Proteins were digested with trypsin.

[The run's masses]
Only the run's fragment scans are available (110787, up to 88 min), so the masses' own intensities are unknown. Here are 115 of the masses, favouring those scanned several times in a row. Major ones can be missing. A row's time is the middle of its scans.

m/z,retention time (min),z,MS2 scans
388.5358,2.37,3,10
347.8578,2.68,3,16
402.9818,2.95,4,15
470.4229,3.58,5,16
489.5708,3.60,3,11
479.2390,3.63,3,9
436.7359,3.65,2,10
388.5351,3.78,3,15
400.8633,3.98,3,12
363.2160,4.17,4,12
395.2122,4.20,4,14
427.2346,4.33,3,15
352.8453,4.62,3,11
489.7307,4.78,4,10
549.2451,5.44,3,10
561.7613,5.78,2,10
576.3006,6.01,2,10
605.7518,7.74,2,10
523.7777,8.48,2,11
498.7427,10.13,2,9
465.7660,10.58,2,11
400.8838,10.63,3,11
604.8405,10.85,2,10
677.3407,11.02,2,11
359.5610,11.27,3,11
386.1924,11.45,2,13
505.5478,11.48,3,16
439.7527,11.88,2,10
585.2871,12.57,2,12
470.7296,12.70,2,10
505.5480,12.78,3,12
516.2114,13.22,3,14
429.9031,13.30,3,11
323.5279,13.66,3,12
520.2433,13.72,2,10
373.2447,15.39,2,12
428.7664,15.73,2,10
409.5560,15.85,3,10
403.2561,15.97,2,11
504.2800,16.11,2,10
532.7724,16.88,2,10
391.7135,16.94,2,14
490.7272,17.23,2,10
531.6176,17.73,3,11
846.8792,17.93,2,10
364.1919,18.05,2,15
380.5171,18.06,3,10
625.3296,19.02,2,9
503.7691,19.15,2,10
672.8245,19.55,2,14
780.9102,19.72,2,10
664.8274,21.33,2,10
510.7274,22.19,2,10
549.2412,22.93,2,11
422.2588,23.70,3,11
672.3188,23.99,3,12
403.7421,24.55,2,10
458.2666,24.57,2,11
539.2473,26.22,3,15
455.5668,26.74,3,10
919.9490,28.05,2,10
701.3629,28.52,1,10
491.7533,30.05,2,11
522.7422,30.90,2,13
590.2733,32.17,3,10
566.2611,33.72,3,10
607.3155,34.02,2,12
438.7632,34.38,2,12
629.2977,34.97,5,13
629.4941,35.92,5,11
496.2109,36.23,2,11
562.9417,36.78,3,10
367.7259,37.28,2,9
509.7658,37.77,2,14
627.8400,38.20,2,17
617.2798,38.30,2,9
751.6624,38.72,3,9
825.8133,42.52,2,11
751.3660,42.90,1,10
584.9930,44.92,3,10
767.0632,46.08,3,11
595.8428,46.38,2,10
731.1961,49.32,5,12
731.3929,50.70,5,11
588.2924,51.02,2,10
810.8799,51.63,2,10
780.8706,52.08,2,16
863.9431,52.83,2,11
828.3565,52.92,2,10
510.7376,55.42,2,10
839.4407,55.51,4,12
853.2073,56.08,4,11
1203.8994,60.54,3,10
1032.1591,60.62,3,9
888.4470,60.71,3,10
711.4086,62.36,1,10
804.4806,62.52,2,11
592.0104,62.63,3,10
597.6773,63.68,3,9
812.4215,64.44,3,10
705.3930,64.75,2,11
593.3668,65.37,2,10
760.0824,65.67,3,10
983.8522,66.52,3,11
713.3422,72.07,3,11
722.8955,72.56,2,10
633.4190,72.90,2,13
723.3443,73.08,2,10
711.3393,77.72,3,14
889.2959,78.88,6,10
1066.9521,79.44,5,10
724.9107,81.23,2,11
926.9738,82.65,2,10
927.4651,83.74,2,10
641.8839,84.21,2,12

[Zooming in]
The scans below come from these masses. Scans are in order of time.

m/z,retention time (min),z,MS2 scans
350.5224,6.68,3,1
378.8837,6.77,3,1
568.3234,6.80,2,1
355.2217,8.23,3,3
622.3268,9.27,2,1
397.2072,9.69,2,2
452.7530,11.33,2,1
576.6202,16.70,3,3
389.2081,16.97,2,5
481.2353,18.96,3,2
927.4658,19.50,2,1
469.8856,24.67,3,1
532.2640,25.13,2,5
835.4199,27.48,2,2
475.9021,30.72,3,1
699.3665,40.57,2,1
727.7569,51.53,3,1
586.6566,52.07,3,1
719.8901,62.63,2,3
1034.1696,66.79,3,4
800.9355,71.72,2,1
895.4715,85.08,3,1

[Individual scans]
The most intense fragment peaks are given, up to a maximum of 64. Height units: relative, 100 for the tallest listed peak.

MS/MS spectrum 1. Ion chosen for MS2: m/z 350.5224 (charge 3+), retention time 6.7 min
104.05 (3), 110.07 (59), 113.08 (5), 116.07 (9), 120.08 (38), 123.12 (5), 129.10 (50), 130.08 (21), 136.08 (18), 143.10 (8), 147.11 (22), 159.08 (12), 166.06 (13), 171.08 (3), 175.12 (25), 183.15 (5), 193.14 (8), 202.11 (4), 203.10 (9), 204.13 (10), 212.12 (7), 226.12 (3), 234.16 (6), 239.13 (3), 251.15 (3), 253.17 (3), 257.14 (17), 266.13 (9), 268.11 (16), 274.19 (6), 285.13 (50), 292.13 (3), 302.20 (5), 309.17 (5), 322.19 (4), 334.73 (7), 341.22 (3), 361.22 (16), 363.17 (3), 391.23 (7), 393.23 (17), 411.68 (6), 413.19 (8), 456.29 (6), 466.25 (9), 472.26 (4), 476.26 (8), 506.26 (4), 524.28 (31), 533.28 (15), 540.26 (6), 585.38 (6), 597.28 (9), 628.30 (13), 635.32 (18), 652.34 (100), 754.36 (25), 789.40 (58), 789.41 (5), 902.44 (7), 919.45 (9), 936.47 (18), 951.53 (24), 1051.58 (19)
Leading candidate: IFHQYSVR (confidence 99%)
Labelled peaks: 110.07: imm H; 120.08: imm F; 136.08: imm Y; 175.12: y1; 257.14: int FH-CO; 266.13: int HQ; 274.19: y2; 285.13: int FH; 292.13: int QY; 361.22: y3; 413.19: int FHQ; 524.28: y4; 635.32: y5-NH3; 652.34: y5; 789.40: y6; 919.45: y7-NH3; 936.47: y7

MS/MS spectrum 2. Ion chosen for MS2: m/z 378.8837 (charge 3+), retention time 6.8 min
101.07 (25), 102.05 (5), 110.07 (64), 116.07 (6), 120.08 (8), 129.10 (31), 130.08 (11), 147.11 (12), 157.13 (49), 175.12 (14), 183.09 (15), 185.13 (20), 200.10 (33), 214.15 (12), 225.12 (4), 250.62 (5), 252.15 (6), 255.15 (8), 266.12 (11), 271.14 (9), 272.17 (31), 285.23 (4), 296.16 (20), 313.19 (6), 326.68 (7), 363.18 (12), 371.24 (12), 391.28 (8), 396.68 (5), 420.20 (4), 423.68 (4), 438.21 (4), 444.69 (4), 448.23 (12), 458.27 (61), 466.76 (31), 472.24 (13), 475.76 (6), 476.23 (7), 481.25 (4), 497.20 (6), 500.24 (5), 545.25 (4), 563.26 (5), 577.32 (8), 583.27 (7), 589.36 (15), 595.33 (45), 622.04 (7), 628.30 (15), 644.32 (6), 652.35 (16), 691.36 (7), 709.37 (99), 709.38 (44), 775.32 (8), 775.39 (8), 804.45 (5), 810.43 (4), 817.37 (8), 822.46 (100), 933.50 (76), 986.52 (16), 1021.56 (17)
Leading candidate: LAQLGGHSVPR (confidence 99%)
Labelled peaks: 101.07: imm Q; 110.07: imm H; 175.12: y1; 185.13: b2; 200.10: int AQ; 255.15: y2-NH3; 272.17: y2; 296.16: b3-NH3; 313.19: b3; 326.68: y6++; 371.24: y3; 458.27: y4; 466.76: y9-H2O++; 475.76: y9++; 577.32: y5-H2O; 595.33: y5; 652.35: y6; 691.36: y7-H2O; 709.38: y7; 804.45: y8-H2O; 822.46: y8; 933.50: y9-NH3; 1021.56: y10

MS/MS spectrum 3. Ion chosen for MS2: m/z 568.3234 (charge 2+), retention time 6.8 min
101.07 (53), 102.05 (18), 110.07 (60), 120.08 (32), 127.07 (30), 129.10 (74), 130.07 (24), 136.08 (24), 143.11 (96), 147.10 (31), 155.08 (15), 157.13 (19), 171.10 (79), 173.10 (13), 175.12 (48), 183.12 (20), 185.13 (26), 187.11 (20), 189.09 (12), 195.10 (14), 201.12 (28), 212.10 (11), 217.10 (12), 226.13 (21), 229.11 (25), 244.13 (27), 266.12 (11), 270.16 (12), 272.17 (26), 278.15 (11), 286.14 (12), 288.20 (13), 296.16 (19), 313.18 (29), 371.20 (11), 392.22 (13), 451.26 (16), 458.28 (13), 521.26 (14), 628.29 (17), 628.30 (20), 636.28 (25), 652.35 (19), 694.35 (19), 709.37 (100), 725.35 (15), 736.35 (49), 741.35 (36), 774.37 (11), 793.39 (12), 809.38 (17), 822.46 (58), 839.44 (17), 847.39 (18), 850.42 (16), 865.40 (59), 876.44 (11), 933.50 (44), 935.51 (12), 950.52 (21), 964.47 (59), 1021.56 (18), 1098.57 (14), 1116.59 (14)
Leading candidate: LAQLGGHSVPR at M+1 (confidence 99%)
Labelled peaks: 101.07: imm Q; 110.07: imm H; 175.12: y1; 185.13: b2; 272.17: y2; 296.16: b3-NH3; 313.18: b3; 458.28: y4; 652.35: y6; 709.37: y7; 822.46: y8; 933.50: y9-NH3; 950.52: y9; 1021.56: y10

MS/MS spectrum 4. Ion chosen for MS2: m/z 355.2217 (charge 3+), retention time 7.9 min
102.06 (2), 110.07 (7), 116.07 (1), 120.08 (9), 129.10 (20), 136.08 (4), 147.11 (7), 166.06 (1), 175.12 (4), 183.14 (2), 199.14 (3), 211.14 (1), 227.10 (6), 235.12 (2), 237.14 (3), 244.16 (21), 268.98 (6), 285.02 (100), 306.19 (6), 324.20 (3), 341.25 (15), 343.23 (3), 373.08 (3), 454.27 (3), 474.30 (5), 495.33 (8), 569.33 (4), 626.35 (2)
Leading candidate: KVLPGPEVPK (confidence 99%)
Labelled peaks: 129.10: y1-H2O; 147.11: y1; 211.14: b2-NH3; 244.16: y2; 341.25: b3; 454.27: y4-H2O; 495.33: b5; 569.33: y5; 626.35: y6

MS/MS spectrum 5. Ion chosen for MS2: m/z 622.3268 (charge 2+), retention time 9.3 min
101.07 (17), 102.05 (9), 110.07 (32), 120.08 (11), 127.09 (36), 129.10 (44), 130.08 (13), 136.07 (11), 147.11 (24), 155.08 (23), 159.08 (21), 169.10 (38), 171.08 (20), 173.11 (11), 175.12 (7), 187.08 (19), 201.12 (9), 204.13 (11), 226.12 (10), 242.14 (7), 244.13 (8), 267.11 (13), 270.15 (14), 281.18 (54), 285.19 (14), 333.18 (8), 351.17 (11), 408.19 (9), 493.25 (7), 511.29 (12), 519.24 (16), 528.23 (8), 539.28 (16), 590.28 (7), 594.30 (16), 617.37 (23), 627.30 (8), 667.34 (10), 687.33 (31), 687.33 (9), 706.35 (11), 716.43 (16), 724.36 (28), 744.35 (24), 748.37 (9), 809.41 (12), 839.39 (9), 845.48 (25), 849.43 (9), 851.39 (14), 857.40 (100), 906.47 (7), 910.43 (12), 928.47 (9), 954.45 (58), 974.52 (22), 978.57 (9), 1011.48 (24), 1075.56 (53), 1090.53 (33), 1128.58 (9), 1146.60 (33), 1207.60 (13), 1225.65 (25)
Leading candidate: PATEEVTQQLK (confidence 99%)
Labelled peaks: 101.07: imm Q; 169.10: b2; 270.15: b3; 528.23: b5; 617.37: y5; 627.30: b6; 716.43: y6; 845.48: y7; 974.52: y8; 1075.56: y9; 1128.58: y10-H2O; 1146.60: y10

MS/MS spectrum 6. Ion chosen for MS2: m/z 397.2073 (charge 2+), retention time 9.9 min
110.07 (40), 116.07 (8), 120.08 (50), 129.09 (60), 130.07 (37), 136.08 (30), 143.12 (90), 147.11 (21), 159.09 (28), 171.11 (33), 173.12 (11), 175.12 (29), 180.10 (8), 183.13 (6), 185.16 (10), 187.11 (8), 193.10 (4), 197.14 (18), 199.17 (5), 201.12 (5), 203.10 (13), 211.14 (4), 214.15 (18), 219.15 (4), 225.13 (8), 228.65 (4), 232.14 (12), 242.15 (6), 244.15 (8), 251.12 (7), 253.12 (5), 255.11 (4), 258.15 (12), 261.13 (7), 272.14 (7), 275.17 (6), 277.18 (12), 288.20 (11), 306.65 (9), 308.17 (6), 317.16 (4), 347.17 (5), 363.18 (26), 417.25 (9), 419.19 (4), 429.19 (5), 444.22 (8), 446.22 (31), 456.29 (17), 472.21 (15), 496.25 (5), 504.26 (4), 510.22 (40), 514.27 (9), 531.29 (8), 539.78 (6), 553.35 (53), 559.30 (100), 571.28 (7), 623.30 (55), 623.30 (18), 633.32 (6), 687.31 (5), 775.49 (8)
Leading candidate: AVLM[Oxidation]MGR (confidence 95%)
Labelled peaks: 143.12: a2; 175.12: y1; 232.14: y2; 363.18: y3; 446.22: y4-CH4SO; 510.22: y4; 559.30: y5-CH4SO; 623.30: y5

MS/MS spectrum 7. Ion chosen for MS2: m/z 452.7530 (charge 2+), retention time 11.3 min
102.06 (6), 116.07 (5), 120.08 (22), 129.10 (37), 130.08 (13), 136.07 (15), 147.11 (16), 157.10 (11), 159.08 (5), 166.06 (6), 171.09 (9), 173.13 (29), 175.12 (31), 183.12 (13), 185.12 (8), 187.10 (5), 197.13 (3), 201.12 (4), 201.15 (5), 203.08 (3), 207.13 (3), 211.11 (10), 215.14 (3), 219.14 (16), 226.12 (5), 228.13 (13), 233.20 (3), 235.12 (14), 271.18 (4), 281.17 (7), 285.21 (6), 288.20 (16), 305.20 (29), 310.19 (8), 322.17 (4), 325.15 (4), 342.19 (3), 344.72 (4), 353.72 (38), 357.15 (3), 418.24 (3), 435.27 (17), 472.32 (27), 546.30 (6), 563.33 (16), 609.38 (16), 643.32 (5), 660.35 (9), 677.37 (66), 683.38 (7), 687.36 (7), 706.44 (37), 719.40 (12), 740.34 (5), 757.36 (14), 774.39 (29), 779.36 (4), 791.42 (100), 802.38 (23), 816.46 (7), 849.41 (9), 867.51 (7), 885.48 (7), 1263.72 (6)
Leading candidate: INNQFIR (confidence 99%)
Labelled peaks: 120.08: imm F; 175.12: y1; 211.11: b2-NH3; 228.13: b2; 271.18: y2-NH3; 288.20: y2; 325.15: b3-NH3; 357.15: int NNQ; 418.24: y3-NH3; 435.27: y3; 546.30: y4-NH3; 563.33: y4; 660.35: y5-NH3; 677.37: y5; 774.39: y6-NH3; 791.42: y6

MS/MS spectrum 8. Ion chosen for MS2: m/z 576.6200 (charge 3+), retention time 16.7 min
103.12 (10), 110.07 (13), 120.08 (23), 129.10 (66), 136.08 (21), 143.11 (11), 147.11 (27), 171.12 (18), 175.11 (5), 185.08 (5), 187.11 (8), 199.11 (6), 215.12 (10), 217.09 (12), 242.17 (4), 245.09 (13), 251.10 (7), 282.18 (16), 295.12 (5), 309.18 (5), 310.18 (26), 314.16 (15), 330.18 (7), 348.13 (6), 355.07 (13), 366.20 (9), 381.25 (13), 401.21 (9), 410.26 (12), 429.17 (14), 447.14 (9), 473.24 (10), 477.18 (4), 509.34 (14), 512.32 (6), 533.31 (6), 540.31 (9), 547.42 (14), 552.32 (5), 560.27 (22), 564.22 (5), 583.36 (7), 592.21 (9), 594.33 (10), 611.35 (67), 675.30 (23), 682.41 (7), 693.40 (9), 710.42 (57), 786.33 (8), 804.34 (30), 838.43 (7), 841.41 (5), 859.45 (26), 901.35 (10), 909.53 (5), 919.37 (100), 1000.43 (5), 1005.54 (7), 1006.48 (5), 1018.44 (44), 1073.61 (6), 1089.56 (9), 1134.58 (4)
Leading candidate: SNKPIAVVDEDSYYK (confidence 99%)
Labelled peaks: 136.08: imm Y; 147.11: y1; 251.10: int SY; 282.18: int PIA; 310.18: y2; 330.18: b3; 381.25: int PIAV; 447.14: int DEDS; 473.24: y3; 512.32: a5; 540.31: b5; 560.27: y4; 583.36: a6; 594.33: b6-NH3; 611.35: b6; 675.30: y5; 693.40: b7-NH3; 710.42: b7; 786.33: y6-H2O; 804.34: y6; 901.35: y7-H2O; 919.37: y7; 1000.43: y8-H2O; 1018.44: y8

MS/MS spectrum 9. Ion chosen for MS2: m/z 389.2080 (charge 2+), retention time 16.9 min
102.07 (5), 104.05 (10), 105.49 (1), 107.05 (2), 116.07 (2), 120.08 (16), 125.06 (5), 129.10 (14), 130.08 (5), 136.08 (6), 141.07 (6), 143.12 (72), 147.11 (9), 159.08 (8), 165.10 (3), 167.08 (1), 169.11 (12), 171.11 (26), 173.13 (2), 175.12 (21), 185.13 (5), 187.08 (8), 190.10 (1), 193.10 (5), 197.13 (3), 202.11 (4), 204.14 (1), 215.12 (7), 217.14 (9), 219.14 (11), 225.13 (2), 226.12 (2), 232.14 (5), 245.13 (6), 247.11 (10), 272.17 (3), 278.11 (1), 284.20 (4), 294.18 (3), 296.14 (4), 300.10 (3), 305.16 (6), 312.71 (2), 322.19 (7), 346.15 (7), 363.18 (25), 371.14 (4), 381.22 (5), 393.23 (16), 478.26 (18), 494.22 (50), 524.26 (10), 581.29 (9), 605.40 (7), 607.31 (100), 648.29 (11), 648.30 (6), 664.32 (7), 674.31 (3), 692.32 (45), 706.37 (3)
Relative to scan 6, the neutral mass is about 16.00 Da lighter. Recurring here: that scan's y1, y2 and y3. Moved by the same mass: scan 6's y4 to 494.22, y5 to 607.31.
Leading candidate: AVLMMGR (confidence 99%)
Labelled peaks: 104.05: imm M; 143.12: a2; 171.11: b2; 175.12: y1; 217.14: int LM-CO; 232.14: y2; 245.13: int LM; 284.20: b3; 346.15: y3-NH3; 363.18: y3; 494.22: y4; 607.31: y5; 706.37: y6

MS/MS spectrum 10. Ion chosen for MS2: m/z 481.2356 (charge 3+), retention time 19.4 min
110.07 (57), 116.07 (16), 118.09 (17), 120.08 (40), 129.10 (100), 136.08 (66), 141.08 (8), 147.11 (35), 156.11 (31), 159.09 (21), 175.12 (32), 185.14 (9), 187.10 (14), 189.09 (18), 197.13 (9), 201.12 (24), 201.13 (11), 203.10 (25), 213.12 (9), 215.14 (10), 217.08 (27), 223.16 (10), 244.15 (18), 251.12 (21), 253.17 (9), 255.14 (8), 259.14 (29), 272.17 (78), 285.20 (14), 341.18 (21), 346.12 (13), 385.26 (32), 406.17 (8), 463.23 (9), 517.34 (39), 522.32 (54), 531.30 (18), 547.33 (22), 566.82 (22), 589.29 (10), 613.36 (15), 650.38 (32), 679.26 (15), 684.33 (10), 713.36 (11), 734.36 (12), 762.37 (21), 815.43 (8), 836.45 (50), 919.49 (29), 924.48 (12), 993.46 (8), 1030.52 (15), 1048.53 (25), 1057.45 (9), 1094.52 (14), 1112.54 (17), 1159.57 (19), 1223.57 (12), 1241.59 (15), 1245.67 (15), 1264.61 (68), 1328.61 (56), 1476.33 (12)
Leading candidate: ISEEM[Oxidation]WQHLPR (confidence 99%)
Labelled peaks: 110.07: imm H; 175.12: y1; 255.14: y2-NH3; 272.17: y2; 346.12: int SEE; 385.26: y3; 522.32: y4; 650.38: y5; 836.45: y6; 919.49: y7-CH4SO; 1048.53: y8-CH4SO; 1057.45: b8; 1094.52: y8-H2O; 1112.54: y8; 1223.57: y9-H2O; 1241.59: y9; 1264.61: y10-CH4SO; 1328.61: y10

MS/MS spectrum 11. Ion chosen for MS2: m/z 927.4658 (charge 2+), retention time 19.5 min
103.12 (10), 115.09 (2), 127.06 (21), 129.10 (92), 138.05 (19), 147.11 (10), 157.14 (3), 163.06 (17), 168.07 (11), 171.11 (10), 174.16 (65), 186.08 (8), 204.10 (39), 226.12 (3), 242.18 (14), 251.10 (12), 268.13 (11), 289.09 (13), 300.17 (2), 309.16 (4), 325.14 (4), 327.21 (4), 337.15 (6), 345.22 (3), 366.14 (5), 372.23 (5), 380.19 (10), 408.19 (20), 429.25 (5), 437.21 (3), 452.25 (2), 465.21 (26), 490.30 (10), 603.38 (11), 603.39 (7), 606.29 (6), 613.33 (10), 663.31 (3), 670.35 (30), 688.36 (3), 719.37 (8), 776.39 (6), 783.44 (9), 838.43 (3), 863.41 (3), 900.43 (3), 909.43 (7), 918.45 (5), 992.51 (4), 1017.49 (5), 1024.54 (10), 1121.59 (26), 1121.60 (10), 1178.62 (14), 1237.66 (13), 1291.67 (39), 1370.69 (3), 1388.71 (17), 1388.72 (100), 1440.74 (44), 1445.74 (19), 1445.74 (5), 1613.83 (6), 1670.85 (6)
Leading candidate: not identified

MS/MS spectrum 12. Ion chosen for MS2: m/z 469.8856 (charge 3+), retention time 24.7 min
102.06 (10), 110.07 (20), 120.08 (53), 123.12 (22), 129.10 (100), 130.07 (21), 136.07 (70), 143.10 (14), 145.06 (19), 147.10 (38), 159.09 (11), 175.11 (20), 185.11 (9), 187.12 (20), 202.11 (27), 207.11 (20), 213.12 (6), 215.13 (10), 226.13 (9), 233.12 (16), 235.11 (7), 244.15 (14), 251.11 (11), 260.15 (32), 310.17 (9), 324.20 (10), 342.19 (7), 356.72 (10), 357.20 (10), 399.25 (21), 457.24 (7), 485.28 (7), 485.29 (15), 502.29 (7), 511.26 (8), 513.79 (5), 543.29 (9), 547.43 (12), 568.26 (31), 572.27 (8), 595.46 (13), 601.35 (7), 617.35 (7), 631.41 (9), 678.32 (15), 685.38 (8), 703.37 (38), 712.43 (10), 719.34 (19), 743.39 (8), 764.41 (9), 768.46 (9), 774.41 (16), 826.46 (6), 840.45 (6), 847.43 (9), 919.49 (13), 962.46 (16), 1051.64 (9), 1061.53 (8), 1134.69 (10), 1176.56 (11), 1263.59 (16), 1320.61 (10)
Leading candidate: SGSDVDKFDFYK (confidence 99%)
Labelled peaks: 120.08: imm F; 136.07: imm Y; 145.06: b2; 310.17: y2; 457.24: y3; 572.27: y4; 719.34: y5; 847.43: y6; 962.46: y7; 1061.53: y8; 1176.56: y9; 1263.59: y10; 1320.61: y11

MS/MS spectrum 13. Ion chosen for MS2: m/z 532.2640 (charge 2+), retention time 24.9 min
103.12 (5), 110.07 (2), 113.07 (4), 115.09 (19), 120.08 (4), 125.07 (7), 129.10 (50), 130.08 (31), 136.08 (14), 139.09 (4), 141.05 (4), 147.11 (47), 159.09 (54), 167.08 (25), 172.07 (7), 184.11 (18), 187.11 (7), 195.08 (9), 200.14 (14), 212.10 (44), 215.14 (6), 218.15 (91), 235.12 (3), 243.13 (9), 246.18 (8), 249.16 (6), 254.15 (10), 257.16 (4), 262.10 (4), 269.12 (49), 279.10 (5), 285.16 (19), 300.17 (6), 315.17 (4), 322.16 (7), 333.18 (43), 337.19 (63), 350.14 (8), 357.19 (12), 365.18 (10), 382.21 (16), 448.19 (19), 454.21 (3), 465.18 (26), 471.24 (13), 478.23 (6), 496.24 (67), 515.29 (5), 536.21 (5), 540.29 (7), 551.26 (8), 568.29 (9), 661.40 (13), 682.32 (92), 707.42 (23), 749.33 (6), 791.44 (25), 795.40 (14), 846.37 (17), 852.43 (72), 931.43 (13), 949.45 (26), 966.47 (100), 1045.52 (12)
Leading candidate: PNGLWYDAK (confidence 99%)
Labelled peaks: 129.10: y1-H2O; 136.08: imm Y; 147.11: y1; 159.09: imm W; 172.07: int NG; 184.11: a2; 195.08: b2-NH3; 200.14: y2-H2O; 212.10: b2; 218.15: y2; 269.12: b3; 279.10: int YD; 285.16: int NGL; 300.17: int LW; 315.17: y3-H2O; 333.18: y3; 357.19: int GLW; 365.18: b4-NH3; 382.21: b4; 465.18: int WYD; 471.24: int NGLW; 478.23: y4-H2O; 496.24: y4; 540.29: a5; 551.26: b5-NH3; 568.29: b5; 682.32: y5; 795.40: y6; 846.37: b7; 852.43: y7; 949.45: y8-NH3; 966.47: y8

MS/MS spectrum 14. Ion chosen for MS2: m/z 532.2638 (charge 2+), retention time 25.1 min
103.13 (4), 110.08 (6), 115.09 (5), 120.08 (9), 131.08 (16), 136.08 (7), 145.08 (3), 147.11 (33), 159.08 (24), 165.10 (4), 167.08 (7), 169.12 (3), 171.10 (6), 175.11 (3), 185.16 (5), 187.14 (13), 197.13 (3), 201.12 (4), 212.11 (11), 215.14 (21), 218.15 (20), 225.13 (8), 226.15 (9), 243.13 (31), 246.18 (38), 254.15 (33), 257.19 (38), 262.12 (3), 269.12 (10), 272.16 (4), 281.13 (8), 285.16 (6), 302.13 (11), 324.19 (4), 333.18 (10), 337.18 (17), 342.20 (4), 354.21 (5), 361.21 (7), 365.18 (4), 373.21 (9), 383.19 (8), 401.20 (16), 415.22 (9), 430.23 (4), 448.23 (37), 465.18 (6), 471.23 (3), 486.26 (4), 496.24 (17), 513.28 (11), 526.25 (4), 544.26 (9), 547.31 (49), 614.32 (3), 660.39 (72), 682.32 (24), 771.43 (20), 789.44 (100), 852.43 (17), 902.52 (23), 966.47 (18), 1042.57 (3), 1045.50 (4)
The same precursor as scan 13 and at about the same time. Recurring here: scan 13's b3, y1, y2, y3, y4, y5, y7 and y8.
Leading candidate: PNGLWYDAK (confidence 99%)
Labelled peaks: 136.08: imm Y; 147.11: y1; 201.12: y2-NH3; 218.15: y2; 269.12: b3; 333.18: y3; 365.18: b4-NH3; 496.24: y4; 682.32: y5; 852.43: y7; 966.47: y8

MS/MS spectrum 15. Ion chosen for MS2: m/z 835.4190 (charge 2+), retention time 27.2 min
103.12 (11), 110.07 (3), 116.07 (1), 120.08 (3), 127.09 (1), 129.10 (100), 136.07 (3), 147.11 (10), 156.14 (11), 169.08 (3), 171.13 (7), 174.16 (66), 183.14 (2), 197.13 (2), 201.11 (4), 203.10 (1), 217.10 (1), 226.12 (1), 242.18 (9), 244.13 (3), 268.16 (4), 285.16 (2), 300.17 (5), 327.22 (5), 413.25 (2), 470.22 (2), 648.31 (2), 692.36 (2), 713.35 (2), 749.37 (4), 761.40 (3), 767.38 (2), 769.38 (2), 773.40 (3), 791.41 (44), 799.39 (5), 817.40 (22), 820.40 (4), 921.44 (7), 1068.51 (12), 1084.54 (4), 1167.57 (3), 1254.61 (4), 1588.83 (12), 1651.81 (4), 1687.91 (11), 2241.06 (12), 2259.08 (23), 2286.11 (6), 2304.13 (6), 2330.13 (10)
Leading candidate: ITAESVFTATSYNHK at M+1 (confidence 90%)
Labelled peaks: 110.07: imm H; 120.08: imm F; 129.10: y1-H2O; 136.07: imm Y; 197.13: b2-H2O; 648.31: y5; 749.37: y6; 769.38: y14-H2O++; 820.40: y7; 921.44: y8; 1068.51: y9; 1167.57: y10; 1254.61: y11

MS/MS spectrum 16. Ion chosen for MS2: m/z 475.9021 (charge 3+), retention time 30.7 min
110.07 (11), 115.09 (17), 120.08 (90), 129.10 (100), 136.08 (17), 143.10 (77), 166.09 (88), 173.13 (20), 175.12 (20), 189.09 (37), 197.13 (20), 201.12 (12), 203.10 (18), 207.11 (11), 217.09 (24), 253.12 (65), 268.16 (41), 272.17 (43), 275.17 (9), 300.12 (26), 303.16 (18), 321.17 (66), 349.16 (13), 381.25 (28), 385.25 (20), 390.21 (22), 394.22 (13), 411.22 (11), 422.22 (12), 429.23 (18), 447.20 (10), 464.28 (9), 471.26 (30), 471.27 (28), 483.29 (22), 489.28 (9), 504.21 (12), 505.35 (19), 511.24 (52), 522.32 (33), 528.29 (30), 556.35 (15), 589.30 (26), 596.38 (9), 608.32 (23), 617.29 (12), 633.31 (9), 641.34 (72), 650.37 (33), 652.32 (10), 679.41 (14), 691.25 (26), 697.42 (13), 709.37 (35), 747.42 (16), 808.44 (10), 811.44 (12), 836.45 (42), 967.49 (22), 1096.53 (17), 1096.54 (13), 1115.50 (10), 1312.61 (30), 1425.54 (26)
Compared with scan 10, this peptide measures about 16.00 Da lighter. The peaks in common include that scan's y1, y2, y4, y5 and y6. Moved by the same mass: that scan's y8 to 1096.54, y10 to 1312.61.
Leading candidate: ISEEMWQHLPR (confidence 99%)
Labelled peaks: 110.07: imm H; 173.13: a2; 175.12: y1; 201.12: b2; 272.17: y2; 522.32: y4; 617.29: b10-H2O++; 650.37: y5; 836.45: y6; 967.49: y7; 1096.54: y8; 1312.61: y10

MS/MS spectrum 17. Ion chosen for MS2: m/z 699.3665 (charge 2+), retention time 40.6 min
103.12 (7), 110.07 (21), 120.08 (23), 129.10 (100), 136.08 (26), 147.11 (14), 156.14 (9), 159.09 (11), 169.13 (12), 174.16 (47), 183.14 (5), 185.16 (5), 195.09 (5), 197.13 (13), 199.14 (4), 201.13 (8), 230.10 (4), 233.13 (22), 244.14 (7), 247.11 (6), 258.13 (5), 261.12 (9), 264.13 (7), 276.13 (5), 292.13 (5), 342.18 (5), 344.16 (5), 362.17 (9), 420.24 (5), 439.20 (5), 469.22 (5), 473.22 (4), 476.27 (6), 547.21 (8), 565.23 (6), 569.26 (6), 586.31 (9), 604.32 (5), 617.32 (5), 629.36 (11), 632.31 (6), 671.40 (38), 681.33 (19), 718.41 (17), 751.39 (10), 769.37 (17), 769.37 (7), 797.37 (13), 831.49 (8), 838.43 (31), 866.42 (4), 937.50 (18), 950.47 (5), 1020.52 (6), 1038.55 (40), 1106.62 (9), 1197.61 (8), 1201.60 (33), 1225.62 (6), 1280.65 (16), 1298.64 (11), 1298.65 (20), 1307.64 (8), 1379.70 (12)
Leading candidate: VPYTVSFQSLEK (confidence 99%)
Labelled peaks: 120.08: imm F; 129.10: y1-H2O; 136.08: imm Y; 169.13: a2; 197.13: b2; 342.18: b3-H2O; 344.16: int PYT-H2O; 362.17: int PYT; 476.27: y4; 586.31: y5-H2O; 604.32: y5; 751.39: y6; 838.43: y7; 937.50: y8; 1020.52: y9-H2O; 1038.55: y9; 1201.60: y10; 1280.65: y11-H2O; 1298.65: y11

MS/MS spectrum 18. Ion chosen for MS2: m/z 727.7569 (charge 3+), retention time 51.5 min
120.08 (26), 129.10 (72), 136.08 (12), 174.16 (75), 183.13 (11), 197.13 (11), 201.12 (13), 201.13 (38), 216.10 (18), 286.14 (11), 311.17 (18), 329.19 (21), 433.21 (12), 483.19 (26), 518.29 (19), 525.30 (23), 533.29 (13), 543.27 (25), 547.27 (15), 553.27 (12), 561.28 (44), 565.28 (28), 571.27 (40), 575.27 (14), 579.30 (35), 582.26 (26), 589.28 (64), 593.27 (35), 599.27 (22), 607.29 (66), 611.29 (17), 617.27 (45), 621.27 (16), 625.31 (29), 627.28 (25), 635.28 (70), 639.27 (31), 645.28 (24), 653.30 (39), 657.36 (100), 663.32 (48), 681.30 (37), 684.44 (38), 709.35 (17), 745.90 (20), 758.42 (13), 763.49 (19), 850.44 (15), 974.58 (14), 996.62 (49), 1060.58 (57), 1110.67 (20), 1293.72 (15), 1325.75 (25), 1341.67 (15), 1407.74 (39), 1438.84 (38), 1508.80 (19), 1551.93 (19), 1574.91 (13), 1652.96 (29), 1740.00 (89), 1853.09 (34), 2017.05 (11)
Leading candidate: LSQLSTLLSQNPSKPLSLVR (confidence 99%)
Labelled peaks: 201.12: b2; 311.17: b3-H2O; 684.44: y6; 996.62: y9; 1110.67: y10; 1325.75: y12; 1438.84: y13; 1551.93: y14; 1652.96: y15; 1740.00: y16; 1853.09: y17

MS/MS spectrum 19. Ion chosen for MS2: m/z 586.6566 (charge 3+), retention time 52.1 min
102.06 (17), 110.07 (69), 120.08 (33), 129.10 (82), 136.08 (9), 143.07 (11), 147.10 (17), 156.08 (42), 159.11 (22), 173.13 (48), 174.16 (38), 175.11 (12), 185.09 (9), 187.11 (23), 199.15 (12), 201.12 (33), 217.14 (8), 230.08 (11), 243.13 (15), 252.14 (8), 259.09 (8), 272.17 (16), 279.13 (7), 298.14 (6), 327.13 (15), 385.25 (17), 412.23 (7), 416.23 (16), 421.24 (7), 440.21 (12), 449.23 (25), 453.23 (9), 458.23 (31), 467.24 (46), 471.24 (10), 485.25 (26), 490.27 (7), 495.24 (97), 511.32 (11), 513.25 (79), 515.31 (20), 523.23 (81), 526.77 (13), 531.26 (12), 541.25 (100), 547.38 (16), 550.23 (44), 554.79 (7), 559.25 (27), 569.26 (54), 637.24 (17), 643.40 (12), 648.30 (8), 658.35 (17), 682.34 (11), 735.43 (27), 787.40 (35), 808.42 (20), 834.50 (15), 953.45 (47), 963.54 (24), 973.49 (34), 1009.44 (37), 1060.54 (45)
Leading candidate: PDNLELLEVNVHLPR (confidence 95%)
Labelled peaks: 102.06: imm E; 110.07: imm H; 185.09: a2; 272.17: y2; 327.13: b3; 385.25: y3; 440.21: b4; 569.26: b5; 682.34: b6; 735.43: y6; 834.50: y7; 963.54: y8

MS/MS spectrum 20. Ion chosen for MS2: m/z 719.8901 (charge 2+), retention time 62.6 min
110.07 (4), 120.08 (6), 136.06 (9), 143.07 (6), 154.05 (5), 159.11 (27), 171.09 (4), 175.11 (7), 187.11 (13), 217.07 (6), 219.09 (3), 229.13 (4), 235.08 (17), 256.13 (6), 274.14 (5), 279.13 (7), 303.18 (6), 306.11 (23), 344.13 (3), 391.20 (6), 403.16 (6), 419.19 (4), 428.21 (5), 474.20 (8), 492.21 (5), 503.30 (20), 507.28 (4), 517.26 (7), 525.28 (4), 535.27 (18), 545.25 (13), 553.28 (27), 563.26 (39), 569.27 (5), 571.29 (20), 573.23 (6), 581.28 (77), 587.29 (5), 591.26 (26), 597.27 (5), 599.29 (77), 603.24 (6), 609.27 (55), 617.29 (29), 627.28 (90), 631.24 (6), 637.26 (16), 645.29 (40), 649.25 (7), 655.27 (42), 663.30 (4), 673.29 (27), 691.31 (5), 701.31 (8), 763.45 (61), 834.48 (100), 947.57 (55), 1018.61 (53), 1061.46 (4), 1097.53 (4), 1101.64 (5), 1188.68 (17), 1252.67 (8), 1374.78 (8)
Leading candidate: SVSM[Oxidation]ALAFLSLGAR (confidence 99%)
Labelled peaks: 120.08: imm F; 159.11: a2; 187.11: b2; 229.13: y2-NH3; 274.14: b3; 303.18: y3; 306.11: int SM[Oxidation]A; 403.16: b4-H2O; 428.21: b5-CH4SO; 474.20: b5-H2O; 492.21: b5; 503.30: y5; 587.29: b6-H2O; 763.45: y7; 834.48: y8; 947.57: y9; 1018.61: y10; 1101.64: y11-CH4SO; 1188.68: y12-CH4SO; 1252.67: y12

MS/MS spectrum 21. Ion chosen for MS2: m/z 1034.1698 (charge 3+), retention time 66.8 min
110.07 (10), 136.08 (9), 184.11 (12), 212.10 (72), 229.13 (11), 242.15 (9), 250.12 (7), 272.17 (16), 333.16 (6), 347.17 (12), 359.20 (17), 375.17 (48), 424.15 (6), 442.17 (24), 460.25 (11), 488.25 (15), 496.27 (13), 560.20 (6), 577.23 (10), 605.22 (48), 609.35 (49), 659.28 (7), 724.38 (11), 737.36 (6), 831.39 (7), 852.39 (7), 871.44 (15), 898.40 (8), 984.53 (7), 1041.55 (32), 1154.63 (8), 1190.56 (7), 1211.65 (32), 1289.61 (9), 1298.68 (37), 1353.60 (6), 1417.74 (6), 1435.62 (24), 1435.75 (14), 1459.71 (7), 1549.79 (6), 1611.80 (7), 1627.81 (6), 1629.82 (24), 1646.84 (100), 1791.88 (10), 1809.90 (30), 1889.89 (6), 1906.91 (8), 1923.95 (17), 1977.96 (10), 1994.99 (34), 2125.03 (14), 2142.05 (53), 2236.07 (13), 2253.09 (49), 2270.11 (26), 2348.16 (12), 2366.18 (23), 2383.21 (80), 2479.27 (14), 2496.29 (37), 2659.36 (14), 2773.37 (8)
Leading candidate: DDPNYILQFANYPNHSGLGLFDIHSPR (confidence 99%)
Labelled peaks: 110.07: imm H; 136.08: imm Y; 184.11: int PN-CO; 212.10: int PN; 272.17: y2; 333.16: int FAN; 347.17: int QFA; 359.20: y3; 375.17: int PNY; 424.15: b4-H2O; 488.25: int PNYI; 496.27: y4; 605.22: b5; 609.35: y5; 724.38: y6; 831.39: b7; 871.44: y7; 984.53: y8; 1041.55: y9; 1154.63: y10; 1211.65: y11; 1298.68: y12; 1417.74: y13-H2O; 1435.75: y13; 1549.79: y14; 1629.82: y15-NH3; 1646.84: y15; 1791.88: y16-H2O; 1809.90: y16; 1906.91: y17-NH3; 1923.95: y17; 1977.96: y18-NH3; 1994.99: y18; 2125.03: y19-NH3; 2142.05: y19; 2253.09: y20-NH3; 2270.11: y20; 2366.18: y21-NH3; 2383.21: y21; 2479.27: y22-NH3; 2496.29: y22; 2659.36: y23; 2773.37: y24

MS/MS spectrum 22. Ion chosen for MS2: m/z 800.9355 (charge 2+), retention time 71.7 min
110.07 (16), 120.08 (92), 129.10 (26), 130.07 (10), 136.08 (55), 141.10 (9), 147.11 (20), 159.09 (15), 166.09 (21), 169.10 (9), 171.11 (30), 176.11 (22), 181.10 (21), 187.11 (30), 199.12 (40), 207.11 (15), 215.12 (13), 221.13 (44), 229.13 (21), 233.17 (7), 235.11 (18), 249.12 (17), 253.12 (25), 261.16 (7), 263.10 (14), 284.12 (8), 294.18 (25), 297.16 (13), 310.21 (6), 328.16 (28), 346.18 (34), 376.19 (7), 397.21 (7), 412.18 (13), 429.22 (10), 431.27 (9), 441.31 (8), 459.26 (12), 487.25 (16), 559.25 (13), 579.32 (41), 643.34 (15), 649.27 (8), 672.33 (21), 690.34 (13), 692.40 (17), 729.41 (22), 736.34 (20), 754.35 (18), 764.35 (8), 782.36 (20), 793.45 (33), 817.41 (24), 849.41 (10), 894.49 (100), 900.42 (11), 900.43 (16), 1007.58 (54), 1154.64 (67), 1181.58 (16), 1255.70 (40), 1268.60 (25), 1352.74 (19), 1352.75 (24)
Leading candidate: FTPTFITTIGIDFK (confidence 99%)
Labelled peaks: 120.08: imm F; 129.10: y1-H2O; 147.11: y1; 171.11: int IG; 221.13: a2; 233.17: int FI-CO; 235.11: int DF-CO; 249.12: b2; 261.16: int FI; 263.10: int DF; 294.18: y2; 328.16: b3-H2O; 346.18: b3; 376.19: int IDF; 429.22: b4-H2O; 459.26: int PTFI; 579.32: y5; 692.40: y6; 793.45: y7; 894.49: y8; 1007.58: y9; 1154.64: y10; 1255.70: y11; 1352.75: y12

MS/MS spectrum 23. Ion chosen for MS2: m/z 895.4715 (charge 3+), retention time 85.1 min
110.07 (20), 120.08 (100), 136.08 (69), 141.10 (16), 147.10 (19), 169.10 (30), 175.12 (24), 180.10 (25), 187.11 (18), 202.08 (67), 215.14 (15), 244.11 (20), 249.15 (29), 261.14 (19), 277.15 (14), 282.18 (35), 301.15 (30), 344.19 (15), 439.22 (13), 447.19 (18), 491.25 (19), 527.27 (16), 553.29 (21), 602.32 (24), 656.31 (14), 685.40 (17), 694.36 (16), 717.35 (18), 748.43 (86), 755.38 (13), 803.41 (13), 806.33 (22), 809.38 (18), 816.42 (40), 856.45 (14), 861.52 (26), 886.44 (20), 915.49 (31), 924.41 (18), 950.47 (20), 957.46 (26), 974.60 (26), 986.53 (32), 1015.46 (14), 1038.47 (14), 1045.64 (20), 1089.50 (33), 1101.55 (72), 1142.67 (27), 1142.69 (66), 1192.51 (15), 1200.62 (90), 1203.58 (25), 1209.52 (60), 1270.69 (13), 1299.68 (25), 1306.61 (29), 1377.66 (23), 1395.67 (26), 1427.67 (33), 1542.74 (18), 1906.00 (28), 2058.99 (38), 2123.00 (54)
Leading candidate: YLEFLHFSEGTAFPALLPLVYEK (confidence 90%)
Labelled peaks: 110.07: imm H; 120.08: imm F; 136.08: imm Y; 261.14: y4-NH3++; 277.15: b2; 439.22: y3; 602.32: int PLVYE; 748.43: y6; 803.41: b6; 861.52: y7; 950.47: b7; 974.60: y8; 1045.64: y9; 1142.69: y10; 1306.61: b11-H2O; 1377.66: b12-H2O; 1395.67: b12; 1542.74: b13

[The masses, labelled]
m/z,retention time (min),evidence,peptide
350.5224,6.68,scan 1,IFHQYSVR
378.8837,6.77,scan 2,LAQLGGHSVPR
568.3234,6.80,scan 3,LAQLGGHSVPR at M+1
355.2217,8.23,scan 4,KVLPGPEVPK
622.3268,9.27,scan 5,PATEEVTQQLK
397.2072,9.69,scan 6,AVLM[Oxidation]MGR
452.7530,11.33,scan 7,INNQFIR
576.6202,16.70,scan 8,SNKPIAVVDEDSYYK
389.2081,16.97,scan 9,AVLMMGR
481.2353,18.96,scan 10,ISEEM[Oxidation]WQHLPR
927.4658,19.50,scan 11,unknown
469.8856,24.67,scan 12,SGSDVDKFDFYK
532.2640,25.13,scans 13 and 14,PNGLWYDAK
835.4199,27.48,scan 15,ITAESVFTATSYNHK at M+1
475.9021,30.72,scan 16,ISEEMWQHLPR
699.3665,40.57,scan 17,VPYTVSFQSLEK
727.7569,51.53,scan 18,LSQLSTLLSQNPSKPLSLVR
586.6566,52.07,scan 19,PDNLELLEVNVHLPR
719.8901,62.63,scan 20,SVSM[Oxidation]ALAFLSLGAR
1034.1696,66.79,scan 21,DDPNYILQFANYPNHSGLGLFDIHSPR
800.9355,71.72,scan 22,FTPTFITTIGIDFK
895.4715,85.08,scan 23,YLEFLHFSEGTAFPALLPLVYEK